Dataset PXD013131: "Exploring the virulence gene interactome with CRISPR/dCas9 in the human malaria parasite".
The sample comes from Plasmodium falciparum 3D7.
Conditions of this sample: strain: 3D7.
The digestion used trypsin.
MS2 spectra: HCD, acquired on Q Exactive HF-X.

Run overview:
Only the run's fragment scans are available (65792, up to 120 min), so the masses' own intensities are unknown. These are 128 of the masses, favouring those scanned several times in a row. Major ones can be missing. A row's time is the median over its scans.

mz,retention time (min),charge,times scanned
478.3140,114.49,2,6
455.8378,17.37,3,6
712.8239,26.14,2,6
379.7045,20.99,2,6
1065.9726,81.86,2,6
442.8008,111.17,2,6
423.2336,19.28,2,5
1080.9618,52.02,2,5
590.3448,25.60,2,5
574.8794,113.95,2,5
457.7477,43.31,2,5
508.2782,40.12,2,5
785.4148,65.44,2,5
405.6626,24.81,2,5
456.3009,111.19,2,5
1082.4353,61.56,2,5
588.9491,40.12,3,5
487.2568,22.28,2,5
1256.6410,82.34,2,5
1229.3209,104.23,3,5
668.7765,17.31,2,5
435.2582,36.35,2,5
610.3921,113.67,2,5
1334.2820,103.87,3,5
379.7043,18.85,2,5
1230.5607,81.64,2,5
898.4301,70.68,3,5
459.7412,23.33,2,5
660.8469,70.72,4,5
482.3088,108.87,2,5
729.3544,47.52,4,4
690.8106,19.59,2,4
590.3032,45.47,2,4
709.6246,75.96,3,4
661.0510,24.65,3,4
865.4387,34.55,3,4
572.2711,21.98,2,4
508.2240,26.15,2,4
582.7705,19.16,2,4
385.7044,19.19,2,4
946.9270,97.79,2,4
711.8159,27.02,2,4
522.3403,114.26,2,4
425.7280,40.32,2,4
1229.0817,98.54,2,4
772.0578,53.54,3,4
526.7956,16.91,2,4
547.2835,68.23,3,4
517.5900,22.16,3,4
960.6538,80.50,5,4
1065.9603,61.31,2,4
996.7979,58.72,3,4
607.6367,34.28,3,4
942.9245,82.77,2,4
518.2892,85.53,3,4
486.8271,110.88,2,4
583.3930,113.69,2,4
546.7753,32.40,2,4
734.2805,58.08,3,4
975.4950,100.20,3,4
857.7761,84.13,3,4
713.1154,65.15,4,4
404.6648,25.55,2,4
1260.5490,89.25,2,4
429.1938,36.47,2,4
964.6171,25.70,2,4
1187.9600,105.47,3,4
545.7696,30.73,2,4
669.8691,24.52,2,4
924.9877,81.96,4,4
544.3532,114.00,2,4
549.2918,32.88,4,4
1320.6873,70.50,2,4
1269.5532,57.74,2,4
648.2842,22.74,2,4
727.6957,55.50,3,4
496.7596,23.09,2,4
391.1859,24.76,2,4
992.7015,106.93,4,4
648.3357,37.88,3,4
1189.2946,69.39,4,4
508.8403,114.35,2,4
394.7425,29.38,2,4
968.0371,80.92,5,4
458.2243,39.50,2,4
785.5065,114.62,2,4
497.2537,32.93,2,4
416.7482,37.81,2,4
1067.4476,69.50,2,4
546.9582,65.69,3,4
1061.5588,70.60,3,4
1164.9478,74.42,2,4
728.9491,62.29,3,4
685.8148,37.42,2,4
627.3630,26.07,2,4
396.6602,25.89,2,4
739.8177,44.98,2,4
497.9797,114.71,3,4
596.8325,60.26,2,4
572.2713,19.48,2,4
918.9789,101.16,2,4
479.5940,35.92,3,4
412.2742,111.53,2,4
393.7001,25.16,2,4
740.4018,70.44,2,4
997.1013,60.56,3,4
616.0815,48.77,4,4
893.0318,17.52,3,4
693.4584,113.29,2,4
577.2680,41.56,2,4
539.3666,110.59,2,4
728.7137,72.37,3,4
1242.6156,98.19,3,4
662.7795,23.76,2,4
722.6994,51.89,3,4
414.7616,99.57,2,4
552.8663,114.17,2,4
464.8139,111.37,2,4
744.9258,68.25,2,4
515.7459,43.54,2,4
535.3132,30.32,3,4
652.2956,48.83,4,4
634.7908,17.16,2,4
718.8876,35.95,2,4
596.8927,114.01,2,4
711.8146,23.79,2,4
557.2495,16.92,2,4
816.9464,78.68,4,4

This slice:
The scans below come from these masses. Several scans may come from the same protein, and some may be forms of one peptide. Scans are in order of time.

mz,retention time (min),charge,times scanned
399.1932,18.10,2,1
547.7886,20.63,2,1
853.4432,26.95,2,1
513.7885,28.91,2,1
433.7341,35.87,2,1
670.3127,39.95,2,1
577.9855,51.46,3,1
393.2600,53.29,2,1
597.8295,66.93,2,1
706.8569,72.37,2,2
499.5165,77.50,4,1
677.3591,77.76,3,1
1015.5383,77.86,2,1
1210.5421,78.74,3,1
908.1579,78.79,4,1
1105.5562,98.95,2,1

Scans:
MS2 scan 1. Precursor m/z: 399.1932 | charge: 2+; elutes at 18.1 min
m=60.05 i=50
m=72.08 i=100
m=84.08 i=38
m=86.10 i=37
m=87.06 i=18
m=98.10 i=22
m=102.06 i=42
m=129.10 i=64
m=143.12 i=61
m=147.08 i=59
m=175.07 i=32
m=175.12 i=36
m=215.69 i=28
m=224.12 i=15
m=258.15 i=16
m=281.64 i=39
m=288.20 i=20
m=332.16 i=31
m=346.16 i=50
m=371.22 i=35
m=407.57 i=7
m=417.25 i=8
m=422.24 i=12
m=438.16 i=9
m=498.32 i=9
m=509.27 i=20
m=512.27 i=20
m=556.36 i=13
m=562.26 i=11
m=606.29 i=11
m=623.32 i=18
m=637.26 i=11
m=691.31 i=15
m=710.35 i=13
Proposed sequence: SSNSFQK, 0.99
Source protein: Inner membrane complex protein 1c, putative (PF3D7_1003600, Q8IK01)
Annotated peaks: a1 (60.05) | imm(K-NH3) (84.08) | imm(N) (87.06) | y1-H2O (129.10) | a2 (147.08) | b2 (175.07) | y2-NH3 (258.15) | y3 (422.24) | y4 (509.27) | y5-NH3 (606.29) | y5 (623.32) | y6 (710.35)

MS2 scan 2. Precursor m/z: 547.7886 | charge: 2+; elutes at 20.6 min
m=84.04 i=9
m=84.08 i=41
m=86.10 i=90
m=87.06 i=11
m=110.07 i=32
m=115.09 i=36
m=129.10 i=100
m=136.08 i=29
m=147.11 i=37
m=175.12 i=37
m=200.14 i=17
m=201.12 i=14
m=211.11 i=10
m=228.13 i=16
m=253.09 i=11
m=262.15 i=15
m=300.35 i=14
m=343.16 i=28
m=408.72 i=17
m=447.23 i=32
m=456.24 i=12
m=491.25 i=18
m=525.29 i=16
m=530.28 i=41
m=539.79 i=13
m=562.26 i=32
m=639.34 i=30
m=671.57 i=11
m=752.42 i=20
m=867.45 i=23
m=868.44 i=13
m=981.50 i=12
Proposed sequence: INDINHNVR, 0.99
Source protein: Merozoite organizing protein (PF3D7_0917000, Q8I2Y3)
Annotated peaks: imm(L/I) (86.10) | imm(N) (87.06) | imm(H) (110.07) | y1 (175.12) | a2 (200.14) | b2-NH3 (211.11) | b2 (228.13) | b3 (343.16) | b4 (456.24) | y8++ (491.25) | y4 (525.29) | y5 (639.34) | y6 (752.42) | y7 (867.45) | y8 (981.50)

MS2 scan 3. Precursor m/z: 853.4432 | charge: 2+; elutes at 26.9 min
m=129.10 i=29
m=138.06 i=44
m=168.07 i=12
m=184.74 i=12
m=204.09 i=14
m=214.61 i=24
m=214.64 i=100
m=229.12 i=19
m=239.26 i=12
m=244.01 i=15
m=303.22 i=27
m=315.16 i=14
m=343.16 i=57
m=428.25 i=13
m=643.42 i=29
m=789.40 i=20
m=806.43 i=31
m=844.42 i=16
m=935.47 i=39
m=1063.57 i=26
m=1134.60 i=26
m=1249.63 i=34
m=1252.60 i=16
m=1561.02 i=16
Proposed sequence: LDNIDAKETSTVDRK selected as M+1, 0.99
Source protein: Inner membrane complex protein 1c, putative (PF3D7_1003600, Q8IK01)
Annotated peaks: y1-H2O (129.10) | b2 (229.12) | y2 (303.22) | a3 (315.16) | b3 (343.16) | y7-NH3 (789.40) | y7 (806.43) | precursor-NH3++ (844.42) | y8 (935.47) | y9 (1063.57) | y10 (1134.60) | y11 (1249.63)

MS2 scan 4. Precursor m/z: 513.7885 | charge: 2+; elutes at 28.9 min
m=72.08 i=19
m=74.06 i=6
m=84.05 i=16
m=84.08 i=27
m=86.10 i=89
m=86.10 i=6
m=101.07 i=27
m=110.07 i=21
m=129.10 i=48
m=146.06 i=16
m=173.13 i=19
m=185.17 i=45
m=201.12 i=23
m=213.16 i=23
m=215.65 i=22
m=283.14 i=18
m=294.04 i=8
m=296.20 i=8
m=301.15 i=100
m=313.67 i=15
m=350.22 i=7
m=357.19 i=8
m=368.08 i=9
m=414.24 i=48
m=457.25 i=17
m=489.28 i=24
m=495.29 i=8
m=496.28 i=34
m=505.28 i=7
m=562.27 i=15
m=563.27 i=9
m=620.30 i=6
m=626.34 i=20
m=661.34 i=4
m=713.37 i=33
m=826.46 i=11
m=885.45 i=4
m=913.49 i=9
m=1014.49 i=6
Proposed sequence: LSLSHSLNR, 0.99
Source protein: Nucleolar protein 5, putative (PF3D7_1008800, Q8IJV7)
Annotated peaks: imm(L/I) (86.10) | imm(H) (110.07) | a2 (173.13) | b2 (201.12) | b3-H2O (296.20) | y5++ (313.67) | y6++ (357.19) | y8++ (457.25) | y4 (489.28) | precursor-NH3++ (505.28) | y5 (626.34) | y6 (713.37) | y7 (826.46) | y8 (913.49)

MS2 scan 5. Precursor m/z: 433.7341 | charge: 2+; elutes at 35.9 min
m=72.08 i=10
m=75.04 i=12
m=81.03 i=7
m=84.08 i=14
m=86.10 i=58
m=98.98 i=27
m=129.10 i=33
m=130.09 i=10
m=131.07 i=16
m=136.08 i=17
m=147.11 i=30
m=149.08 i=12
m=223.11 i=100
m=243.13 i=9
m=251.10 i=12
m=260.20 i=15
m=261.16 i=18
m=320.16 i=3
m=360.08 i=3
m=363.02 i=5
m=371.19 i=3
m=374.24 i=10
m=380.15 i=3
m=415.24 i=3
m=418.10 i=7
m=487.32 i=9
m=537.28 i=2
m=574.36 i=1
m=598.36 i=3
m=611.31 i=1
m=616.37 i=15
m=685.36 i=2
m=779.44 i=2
Proposed sequence: SYELLNK, 0.99
Source protein: Inner membrane complex protein 1c, putative (PF3D7_1003600, Q8IK01)
Annotated peaks: imm(K-NH3) (84.08) | imm(L/I) (86.10) | y1-H2O (129.10) | y1-NH3 (130.09) | imm(Y) (136.08) | y1 (147.11) | a2 (223.11) | int. EL (243.13) | b2 (251.10) | y2 (261.16) | y3 (374.24) | b3 (380.15) | y4 (487.32) | y5-H2O (598.36) | y5 (616.37) | y6 (779.44)

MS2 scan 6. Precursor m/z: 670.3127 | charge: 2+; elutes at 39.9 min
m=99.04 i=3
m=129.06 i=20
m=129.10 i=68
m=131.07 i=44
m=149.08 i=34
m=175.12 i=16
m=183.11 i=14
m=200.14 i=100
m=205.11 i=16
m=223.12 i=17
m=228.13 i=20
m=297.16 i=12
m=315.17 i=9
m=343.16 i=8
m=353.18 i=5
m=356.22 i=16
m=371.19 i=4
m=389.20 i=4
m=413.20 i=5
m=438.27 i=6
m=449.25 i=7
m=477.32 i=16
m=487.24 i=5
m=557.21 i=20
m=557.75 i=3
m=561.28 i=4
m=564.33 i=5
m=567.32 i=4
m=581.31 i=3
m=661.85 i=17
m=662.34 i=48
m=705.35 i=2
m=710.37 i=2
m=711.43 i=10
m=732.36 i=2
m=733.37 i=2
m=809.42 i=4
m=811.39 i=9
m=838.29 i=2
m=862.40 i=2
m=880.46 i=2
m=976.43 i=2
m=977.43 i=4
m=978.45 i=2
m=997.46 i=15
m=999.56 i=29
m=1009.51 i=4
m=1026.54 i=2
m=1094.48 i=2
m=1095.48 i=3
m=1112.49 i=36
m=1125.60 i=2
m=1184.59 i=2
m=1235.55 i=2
Proposed sequence: NIDWEDEYKK, 0.99
Source protein: Inner membrane complex protein 1c, putative (PF3D7_1003600, Q8IK01)
Annotated peaks: y1-H2O (129.10) | a2 (200.14) | b2 (228.13) | a3 (315.17) | b3 (343.16) | y3 (438.27) | y4 (567.32) | y6 (811.39) | y7 (997.46) | y8-H2O (1094.48) | y8-H2O isotope (1095.48) | y8 (1112.49)

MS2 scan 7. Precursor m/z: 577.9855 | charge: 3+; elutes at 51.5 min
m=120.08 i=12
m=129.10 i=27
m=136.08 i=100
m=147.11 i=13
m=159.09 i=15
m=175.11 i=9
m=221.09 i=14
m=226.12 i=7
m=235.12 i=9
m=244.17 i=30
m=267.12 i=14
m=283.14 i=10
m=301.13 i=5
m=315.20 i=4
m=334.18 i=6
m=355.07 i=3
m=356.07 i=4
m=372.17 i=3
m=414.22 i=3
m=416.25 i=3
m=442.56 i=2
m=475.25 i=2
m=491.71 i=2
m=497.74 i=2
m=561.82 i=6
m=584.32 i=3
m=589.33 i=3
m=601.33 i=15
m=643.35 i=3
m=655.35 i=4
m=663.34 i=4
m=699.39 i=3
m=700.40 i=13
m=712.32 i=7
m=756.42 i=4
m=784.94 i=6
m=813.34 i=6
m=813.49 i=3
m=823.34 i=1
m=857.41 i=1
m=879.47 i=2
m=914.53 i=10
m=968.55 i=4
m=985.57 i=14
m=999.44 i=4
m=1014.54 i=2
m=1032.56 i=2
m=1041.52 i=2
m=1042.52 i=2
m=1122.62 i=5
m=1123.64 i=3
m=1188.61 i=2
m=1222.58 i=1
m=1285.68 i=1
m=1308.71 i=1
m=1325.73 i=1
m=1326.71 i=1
Proposed sequence: YGLIYHATLVGQTAPK, 0.99
Source protein: Nucleolar protein 5, putative (PF3D7_1008800, Q8IJV7)
Annotated peaks: y1-H2O (129.10) | imm(Y) (136.08) | y1 (147.11) | b2 (221.09) | y2 (244.17) | int. YH (301.13) | y3 (315.20) | b3 (334.18) | int. YHA (372.17) | int. IYH (414.22) | y4 (416.25) | y11++ (561.82) | y6 (601.33) | y12++ (643.35) | y7 (700.40) | y15++ (784.94) | y8 (813.49) | y9 (914.53) | y10-NH3 (968.55) | y10 (985.57) | b9-H2O (1014.54) | b9 (1032.56) | y11 (1122.62) | y12 (1285.68)

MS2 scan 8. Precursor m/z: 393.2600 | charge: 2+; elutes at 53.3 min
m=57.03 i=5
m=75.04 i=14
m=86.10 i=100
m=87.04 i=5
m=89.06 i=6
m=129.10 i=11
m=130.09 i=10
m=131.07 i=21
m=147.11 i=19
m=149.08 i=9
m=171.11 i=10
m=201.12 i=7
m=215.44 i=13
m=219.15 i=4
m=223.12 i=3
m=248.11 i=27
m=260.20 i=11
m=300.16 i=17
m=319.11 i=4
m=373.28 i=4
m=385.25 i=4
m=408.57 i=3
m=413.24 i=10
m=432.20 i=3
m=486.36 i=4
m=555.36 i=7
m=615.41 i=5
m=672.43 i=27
Proposed sequence: LGELLLK, 0.98
Source protein: Phosphoenolpyruvate carboxylase (PF3D7_1426700, Q8ILJ7)
Annotated peaks: imm(L/I) (86.10) | y1-H2O (129.10) | y1-NH3 (130.09) | y1 (147.11) | b2 (171.11) | y2 (260.20) | b3 (300.16) | y3 (373.28) | a4 (385.25) | b4 (413.24) | y4 (486.36) | y5 (615.41) | y6 (672.43)

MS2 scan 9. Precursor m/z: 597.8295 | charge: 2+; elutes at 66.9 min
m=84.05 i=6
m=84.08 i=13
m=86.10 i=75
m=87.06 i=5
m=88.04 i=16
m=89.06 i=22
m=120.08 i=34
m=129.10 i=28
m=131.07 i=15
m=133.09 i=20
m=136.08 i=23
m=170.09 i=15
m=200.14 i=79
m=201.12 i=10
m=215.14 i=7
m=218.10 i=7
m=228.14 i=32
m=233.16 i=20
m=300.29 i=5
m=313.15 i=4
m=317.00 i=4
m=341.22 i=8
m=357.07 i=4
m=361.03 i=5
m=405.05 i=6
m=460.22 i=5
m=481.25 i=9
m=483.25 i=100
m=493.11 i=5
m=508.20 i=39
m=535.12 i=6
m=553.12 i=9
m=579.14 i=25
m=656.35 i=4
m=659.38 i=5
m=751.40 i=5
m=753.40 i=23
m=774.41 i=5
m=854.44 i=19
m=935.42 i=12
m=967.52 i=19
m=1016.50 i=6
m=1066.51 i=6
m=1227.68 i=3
Proposed sequence: NIITPSQFFK, 0.90
Source protein: Phospholipid-transporting ATPase, putative (PF3D7_1223400, Q8I5I3)
Annotated peaks: imm(Q-NH3) (84.05) | imm(K-NH3) (84.08) | imm(L/I) (86.10) | a1 (87.06) | imm(F) (120.08) | y1-H2O (129.10) | a2 (200.14) | b2 (228.14) | int. PSQ (313.15) | b3 (341.22) | int. PSQF (460.22) | y5 (656.35) | y6 (753.40) | y7 (854.44) | y8 (967.52)

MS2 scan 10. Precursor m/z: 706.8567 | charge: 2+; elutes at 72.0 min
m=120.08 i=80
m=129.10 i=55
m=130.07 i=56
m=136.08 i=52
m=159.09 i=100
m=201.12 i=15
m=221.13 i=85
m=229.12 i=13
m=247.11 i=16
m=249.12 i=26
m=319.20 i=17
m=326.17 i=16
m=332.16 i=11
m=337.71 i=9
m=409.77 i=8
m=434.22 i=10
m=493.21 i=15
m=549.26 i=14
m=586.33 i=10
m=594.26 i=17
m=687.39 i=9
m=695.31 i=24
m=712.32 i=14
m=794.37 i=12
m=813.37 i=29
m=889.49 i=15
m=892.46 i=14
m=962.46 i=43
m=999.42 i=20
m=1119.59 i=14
Proposed sequence: no peptide assigned

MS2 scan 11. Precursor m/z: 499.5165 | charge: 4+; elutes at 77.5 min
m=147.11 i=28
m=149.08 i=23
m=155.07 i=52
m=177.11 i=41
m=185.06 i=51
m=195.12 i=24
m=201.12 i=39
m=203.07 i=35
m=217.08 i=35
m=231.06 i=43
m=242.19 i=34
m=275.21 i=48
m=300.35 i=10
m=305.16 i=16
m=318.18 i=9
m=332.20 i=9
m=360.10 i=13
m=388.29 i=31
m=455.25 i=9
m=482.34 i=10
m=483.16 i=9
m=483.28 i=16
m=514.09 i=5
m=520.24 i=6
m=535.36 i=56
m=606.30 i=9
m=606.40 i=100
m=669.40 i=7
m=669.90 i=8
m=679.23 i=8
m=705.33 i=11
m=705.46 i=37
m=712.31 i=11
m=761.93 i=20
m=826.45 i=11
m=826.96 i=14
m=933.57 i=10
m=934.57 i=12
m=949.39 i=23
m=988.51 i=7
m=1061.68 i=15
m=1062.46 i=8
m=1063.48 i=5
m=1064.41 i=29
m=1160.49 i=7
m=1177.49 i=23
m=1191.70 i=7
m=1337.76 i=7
Proposed sequence: IDDEGQFEKDLVAFLKK, 0.99
Source protein: Nucleoplasmin-like domain-containing protein (PF3D7_0813300, C0H4U4)
Annotated peaks: y1 (147.11) | a2 (201.12) | int. DD-CO (203.07) | int. DD (231.06) | int. LK (242.19) | y2 (275.21) | int. VAF (318.18) | int. AFL (332.20) | int. DDE (360.10) | y3 (388.29) | y4 (535.36) | y5 (606.40) | y11++ (669.40) | y11++ isotope (669.90) | y6 (705.46) | y13++ (761.93) | y14++ (826.45) | y14++ isotope (826.96) | y8 (933.57) | y9 (1061.68) | b9 (1062.46) | b10-NH3 (1160.49) | b10 (1177.49) | y11 (1337.76)

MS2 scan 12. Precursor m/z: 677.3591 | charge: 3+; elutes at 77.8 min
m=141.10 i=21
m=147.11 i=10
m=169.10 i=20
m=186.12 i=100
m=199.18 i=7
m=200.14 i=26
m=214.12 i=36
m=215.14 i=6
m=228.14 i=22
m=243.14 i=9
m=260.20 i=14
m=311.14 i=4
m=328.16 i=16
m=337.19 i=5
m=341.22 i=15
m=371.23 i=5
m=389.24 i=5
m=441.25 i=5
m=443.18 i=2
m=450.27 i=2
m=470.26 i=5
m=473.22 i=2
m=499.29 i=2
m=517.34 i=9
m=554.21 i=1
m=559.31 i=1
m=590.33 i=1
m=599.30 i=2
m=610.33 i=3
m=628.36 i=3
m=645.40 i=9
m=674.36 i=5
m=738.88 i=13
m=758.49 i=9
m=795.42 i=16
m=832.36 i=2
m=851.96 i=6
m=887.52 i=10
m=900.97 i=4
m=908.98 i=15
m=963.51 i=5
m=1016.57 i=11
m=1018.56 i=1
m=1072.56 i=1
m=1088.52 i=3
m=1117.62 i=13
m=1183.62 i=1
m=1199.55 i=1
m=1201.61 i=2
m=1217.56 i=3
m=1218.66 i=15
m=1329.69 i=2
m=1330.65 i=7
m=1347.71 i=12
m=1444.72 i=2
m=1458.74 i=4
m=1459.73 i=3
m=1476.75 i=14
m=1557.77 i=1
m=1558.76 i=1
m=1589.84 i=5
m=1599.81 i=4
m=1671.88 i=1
Proposed sequence: NVNLLEETTEEIQKEIK, 0.99
Source protein: Nucleolar protein 5, putative (PF3D7_1008800, Q8IJV7)
Annotated peaks: y1 (147.11) | a2 (186.12) | int. NL-CO (200.14) | b2 (214.12) | int. LE-CO (215.14) | int. NL (228.14) | int. LE (243.14) | y2 (260.20) | b3-NH3 (311.14) | b3 (328.16) | int. NLL (341.22) | y3-H2O (371.23) | y3 (389.24) | b4 (441.25) | int. NLLE (470.26) | int. LEET (473.22) | int. EIQK (499.29) | y4 (517.34) | y9++ (559.31) | y5-NH3 (628.36) | y5 (645.40) | y11++ (674.36) | y12++ (738.88) | y6 (758.49) | y13++ (795.42) | y14++ (851.96) | y7 (887.52) | y15++ (908.98) | y8 (1016.57) | y9 (1117.62) | y10 (1218.66) | y11-H2O (1329.69) | y11 (1347.71) | y12-H2O (1458.74) | y12-NH3 (1459.73) | y12 (1476.75) | y13 (1589.84)

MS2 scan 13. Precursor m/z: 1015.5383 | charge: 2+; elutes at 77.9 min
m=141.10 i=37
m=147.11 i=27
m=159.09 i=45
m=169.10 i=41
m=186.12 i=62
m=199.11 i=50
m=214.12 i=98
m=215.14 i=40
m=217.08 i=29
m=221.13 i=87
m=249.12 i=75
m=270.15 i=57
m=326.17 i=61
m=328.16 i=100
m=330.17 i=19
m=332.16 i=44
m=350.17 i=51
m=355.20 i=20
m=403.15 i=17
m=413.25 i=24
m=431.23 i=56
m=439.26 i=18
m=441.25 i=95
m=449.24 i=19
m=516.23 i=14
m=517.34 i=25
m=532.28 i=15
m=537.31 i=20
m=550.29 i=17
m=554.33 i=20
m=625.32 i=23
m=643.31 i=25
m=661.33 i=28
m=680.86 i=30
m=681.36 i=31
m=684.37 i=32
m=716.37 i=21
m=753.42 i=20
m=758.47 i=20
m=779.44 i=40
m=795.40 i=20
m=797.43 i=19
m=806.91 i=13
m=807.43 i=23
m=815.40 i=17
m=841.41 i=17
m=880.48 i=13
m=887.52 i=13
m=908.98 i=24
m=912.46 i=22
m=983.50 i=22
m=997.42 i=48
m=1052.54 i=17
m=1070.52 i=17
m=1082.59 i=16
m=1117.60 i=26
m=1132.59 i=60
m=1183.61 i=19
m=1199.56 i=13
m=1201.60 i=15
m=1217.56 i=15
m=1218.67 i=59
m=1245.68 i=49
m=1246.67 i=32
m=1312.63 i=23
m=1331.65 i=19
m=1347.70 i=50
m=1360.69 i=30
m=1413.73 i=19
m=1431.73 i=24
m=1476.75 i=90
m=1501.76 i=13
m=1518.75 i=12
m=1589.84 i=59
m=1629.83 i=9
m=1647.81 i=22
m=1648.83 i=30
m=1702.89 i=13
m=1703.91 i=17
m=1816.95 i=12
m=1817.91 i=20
Same neutral mass as scan 12, at another charge and at about the same time. The peaks in common include scan 12's y7, y9, y10, y11, y12, y13, y13++ and y15++.
Proposed sequence: NVNLLEETTEEIQKEIK, 0.99
Source protein: Nucleolar protein 5, putative (PF3D7_1008800, Q8IJV7)
Annotated peaks: y1 (147.11) | a2 (186.12) | b2 (214.12) | b3 (328.16) | a4 (413.25) | b4 (441.25) | y4 (517.34) | b5-NH3 (537.31) | b5 (554.33) | y6 (758.47) | y13++ (795.40) | y7 (887.52) | y15++ (908.98) | y9 (1117.60) | y10 (1218.67) | y11 (1347.70) | y12 (1476.75) | y13 (1589.84) | y14 (1702.89) | y15 (1816.95)

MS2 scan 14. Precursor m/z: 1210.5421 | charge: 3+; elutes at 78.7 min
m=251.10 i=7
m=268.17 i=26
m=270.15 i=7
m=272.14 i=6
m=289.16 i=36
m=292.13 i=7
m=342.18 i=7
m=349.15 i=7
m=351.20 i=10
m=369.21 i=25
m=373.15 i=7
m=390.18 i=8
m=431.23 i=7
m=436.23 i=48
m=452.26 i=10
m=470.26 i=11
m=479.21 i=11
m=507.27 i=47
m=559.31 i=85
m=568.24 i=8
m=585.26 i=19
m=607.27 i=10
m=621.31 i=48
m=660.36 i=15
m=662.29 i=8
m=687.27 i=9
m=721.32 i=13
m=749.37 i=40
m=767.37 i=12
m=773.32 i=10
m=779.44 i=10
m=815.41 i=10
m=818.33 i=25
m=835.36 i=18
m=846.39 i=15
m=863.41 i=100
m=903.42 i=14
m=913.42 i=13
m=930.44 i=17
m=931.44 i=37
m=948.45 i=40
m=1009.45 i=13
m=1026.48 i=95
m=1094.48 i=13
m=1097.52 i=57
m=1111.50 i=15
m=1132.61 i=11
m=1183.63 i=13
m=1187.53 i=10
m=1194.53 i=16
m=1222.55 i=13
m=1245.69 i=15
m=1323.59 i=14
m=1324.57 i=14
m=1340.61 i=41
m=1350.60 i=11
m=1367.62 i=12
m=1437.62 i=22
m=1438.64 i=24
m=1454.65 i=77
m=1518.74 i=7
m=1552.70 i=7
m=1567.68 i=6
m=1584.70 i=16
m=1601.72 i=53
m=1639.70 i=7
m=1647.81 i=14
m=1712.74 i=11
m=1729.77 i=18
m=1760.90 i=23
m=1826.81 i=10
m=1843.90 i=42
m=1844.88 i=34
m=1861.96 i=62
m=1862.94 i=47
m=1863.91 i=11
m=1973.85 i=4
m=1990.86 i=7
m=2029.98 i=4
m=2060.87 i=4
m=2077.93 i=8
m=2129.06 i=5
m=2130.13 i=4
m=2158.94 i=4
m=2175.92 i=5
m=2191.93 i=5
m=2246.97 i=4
Proposed sequence: YSLDQNNIYQQANSFNQFNENAYNQNAFNR, 0.99
Source protein: Inner membrane complex protein 1c, putative (PF3D7_1003600, Q8IK01)
Annotated peaks: b2 (251.10) | y2-NH3 (272.14) | y2 (289.16) | int. YQ (292.13) | int. NNI (342.18) | int. NSF (349.15) | int. FNQ (390.18) | y3 (436.23) | b4 (479.21) | y4 (507.27) | y5 (621.31) | y11-NH3++ (662.29) | b6 (721.32) | y6 (749.37) | b7-NH3 (818.33) | b7 (835.36) | y7-NH3 (846.39) | y7 (863.41) | y15-H2O++ (913.42) | b8-H2O (930.44) | b8 (948.45) | y8-NH3 (1009.45) | y8 (1026.48) | b9-NH3 (1094.48) | y9 (1097.52) | b9 (1111.50) | y20-NH3++ (1187.53) | y10-NH3 (1194.53) | b10-NH3 (1222.55) | y11-NH3 (1323.59) | y11 (1340.61) | b11-NH3 (1350.60) | b11 (1367.62) | y12-NH3 (1437.62) | y12 (1454.65) | b13 (1552.70) | y26-NH3++ (1567.68) | y13-NH3 (1584.70) | y13 (1601.72) | y14-NH3 (1712.74) | y14 (1729.77) | y15-NH3 (1826.81) | y16-NH3 (1973.85) | y17 (2077.93) | b18-NH3 (2158.94)

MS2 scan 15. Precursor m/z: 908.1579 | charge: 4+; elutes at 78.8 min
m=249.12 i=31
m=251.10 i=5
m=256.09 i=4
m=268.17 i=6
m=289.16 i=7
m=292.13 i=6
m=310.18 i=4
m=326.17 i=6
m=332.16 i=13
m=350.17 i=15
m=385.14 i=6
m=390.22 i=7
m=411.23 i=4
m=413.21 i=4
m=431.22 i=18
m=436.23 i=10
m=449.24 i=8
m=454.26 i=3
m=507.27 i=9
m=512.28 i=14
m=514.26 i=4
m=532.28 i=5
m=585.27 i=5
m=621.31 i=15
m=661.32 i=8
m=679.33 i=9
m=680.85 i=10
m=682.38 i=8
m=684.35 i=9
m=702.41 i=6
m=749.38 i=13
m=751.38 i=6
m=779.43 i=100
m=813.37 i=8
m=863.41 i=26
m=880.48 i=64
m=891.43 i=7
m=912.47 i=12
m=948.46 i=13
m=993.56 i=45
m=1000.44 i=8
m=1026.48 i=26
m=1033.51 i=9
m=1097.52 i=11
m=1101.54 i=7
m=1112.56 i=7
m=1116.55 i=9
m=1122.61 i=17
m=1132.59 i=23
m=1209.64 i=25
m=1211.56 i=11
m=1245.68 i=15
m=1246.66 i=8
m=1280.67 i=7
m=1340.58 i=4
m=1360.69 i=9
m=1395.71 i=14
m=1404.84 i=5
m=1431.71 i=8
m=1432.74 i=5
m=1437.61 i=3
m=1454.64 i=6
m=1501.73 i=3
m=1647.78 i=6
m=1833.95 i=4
The same neutral mass as scan 14, at another charge and at about the same time. The peaks in common include that scan's y4, y5, y6, y7, y8, y9, y11 and y12.
Proposed sequence: YSLDQNNIYQQANSFNQFNENAYNQNAFNR, 0.90
Source protein: Inner membrane complex protein 1c, putative (PF3D7_1003600, Q8IK01)
Annotated peaks: b2 (251.10) | y2 (289.16) | y3 (436.23) | y4 (507.27) | y5 (621.31) | y6 (749.38) | y7 (863.41) | b8 (948.46) | y8 (1026.48) | y9 (1097.52) | y10 (1211.56) | y11 (1340.58) | y12-NH3 (1437.61) | y12 (1454.64)

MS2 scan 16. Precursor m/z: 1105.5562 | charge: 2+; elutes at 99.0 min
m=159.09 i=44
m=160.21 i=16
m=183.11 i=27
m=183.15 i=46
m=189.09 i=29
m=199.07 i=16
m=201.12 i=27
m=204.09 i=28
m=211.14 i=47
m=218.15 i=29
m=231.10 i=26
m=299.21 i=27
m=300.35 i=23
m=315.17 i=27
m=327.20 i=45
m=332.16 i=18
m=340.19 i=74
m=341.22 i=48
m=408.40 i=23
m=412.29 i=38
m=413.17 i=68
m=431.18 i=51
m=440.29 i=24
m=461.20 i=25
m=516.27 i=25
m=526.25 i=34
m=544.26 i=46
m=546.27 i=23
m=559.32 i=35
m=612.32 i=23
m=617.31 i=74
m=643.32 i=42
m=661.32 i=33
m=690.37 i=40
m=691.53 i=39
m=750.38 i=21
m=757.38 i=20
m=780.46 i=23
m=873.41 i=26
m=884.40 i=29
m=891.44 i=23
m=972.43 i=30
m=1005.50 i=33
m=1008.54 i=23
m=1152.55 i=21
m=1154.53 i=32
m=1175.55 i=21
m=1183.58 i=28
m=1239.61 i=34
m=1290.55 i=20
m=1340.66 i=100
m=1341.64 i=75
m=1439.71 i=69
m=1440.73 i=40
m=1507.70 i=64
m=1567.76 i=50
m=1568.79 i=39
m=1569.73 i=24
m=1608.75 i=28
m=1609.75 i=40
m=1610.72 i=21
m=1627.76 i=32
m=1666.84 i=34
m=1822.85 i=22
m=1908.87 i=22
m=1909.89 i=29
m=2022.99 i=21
Proposed sequence: LDDSIVQVTSFSEVMNALNK, 0.90
Source protein: Proline--tRNA ligase (proRS, Q8I5R7)
Annotated peaks: a2 (201.12) | int. VQV (327.20) | b4-H2O (413.17) | b4 (431.18) | int. IVQV (440.29) | a5 (516.27) | b5-H2O (526.25) | b5 (544.26) | y5 (559.32) | b6 (643.32) | y6 (690.37) | y9 (1005.50) | y11 (1239.61) | y12 (1340.66) | y13 (1439.71) | y14 (1567.76) | y15 (1666.84)

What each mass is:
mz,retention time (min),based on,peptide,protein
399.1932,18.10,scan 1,SSNSFQK,"Inner membrane complex protein 1c, putative (Q8IK01)"
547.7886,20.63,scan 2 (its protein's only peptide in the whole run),INDINHNVR,Merozoite organizing protein (Q8I2Y3) (rests on one peptide)
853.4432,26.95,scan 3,LDNIDAKETSTVDRK selected as M+1,"Inner membrane complex protein 1c, putative (Q8IK01)"
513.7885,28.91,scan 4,LSLSHSLNR,"Nucleolar protein 5, putative (Q8IJV7)"
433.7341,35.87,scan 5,SYELLNK,"Inner membrane complex protein 1c, putative (Q8IK01)"
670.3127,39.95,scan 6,NIDWEDEYKK,"Inner membrane complex protein 1c, putative (Q8IK01)"
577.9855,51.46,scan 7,YGLIYHATLVGQTAPK,"Nucleolar protein 5, putative (Q8IJV7)"
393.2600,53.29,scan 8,LGELLLK,Phosphoenolpyruvate carboxylase (Q8ILJ7)
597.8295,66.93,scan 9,NIITPSQFFK,"Phospholipid-transporting ATPase, putative (Q8I5I3)"
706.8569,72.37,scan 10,unknown,-
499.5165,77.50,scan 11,IDDEGQFEKDLVAFLKK,Nucleoplasmin-like domain-containing protein (C0H4U4)
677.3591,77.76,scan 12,NVNLLEETTEEIQKEIK,"Nucleolar protein 5, putative (Q8IJV7)"
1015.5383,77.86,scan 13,NVNLLEETTEEIQKEIK,"Nucleolar protein 5, putative (Q8IJV7)"
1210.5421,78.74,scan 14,YSLDQNNIYQQANSFNQFNENAYNQNAFNR,"Inner membrane complex protein 1c, putative (Q8IK01)"
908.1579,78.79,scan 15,YSLDQNNIYQQANSFNQFNENAYNQNAFNR,"Inner membrane complex protein 1c, putative (Q8IK01)"
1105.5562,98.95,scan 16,LDDSIVQVTSFSEVMNALNK,proRS

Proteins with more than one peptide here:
- Scans 1, 3, 5, 6, 14 and 15: 5 peptides of Inner membrane complex protein 1c, putative (PF3D7_1003600, Q8IK01). These scans cover residues 7-28, 159-168 and 178-214 of its 281 residues.
- Scans 4, 7, 12 and 13: 3 peptides of Nucleolar protein 5, putative (PF3D7_1008800, Q8IJV7). These scans cover residues 143-151, 222-238 and 341-356 of its 469 residues.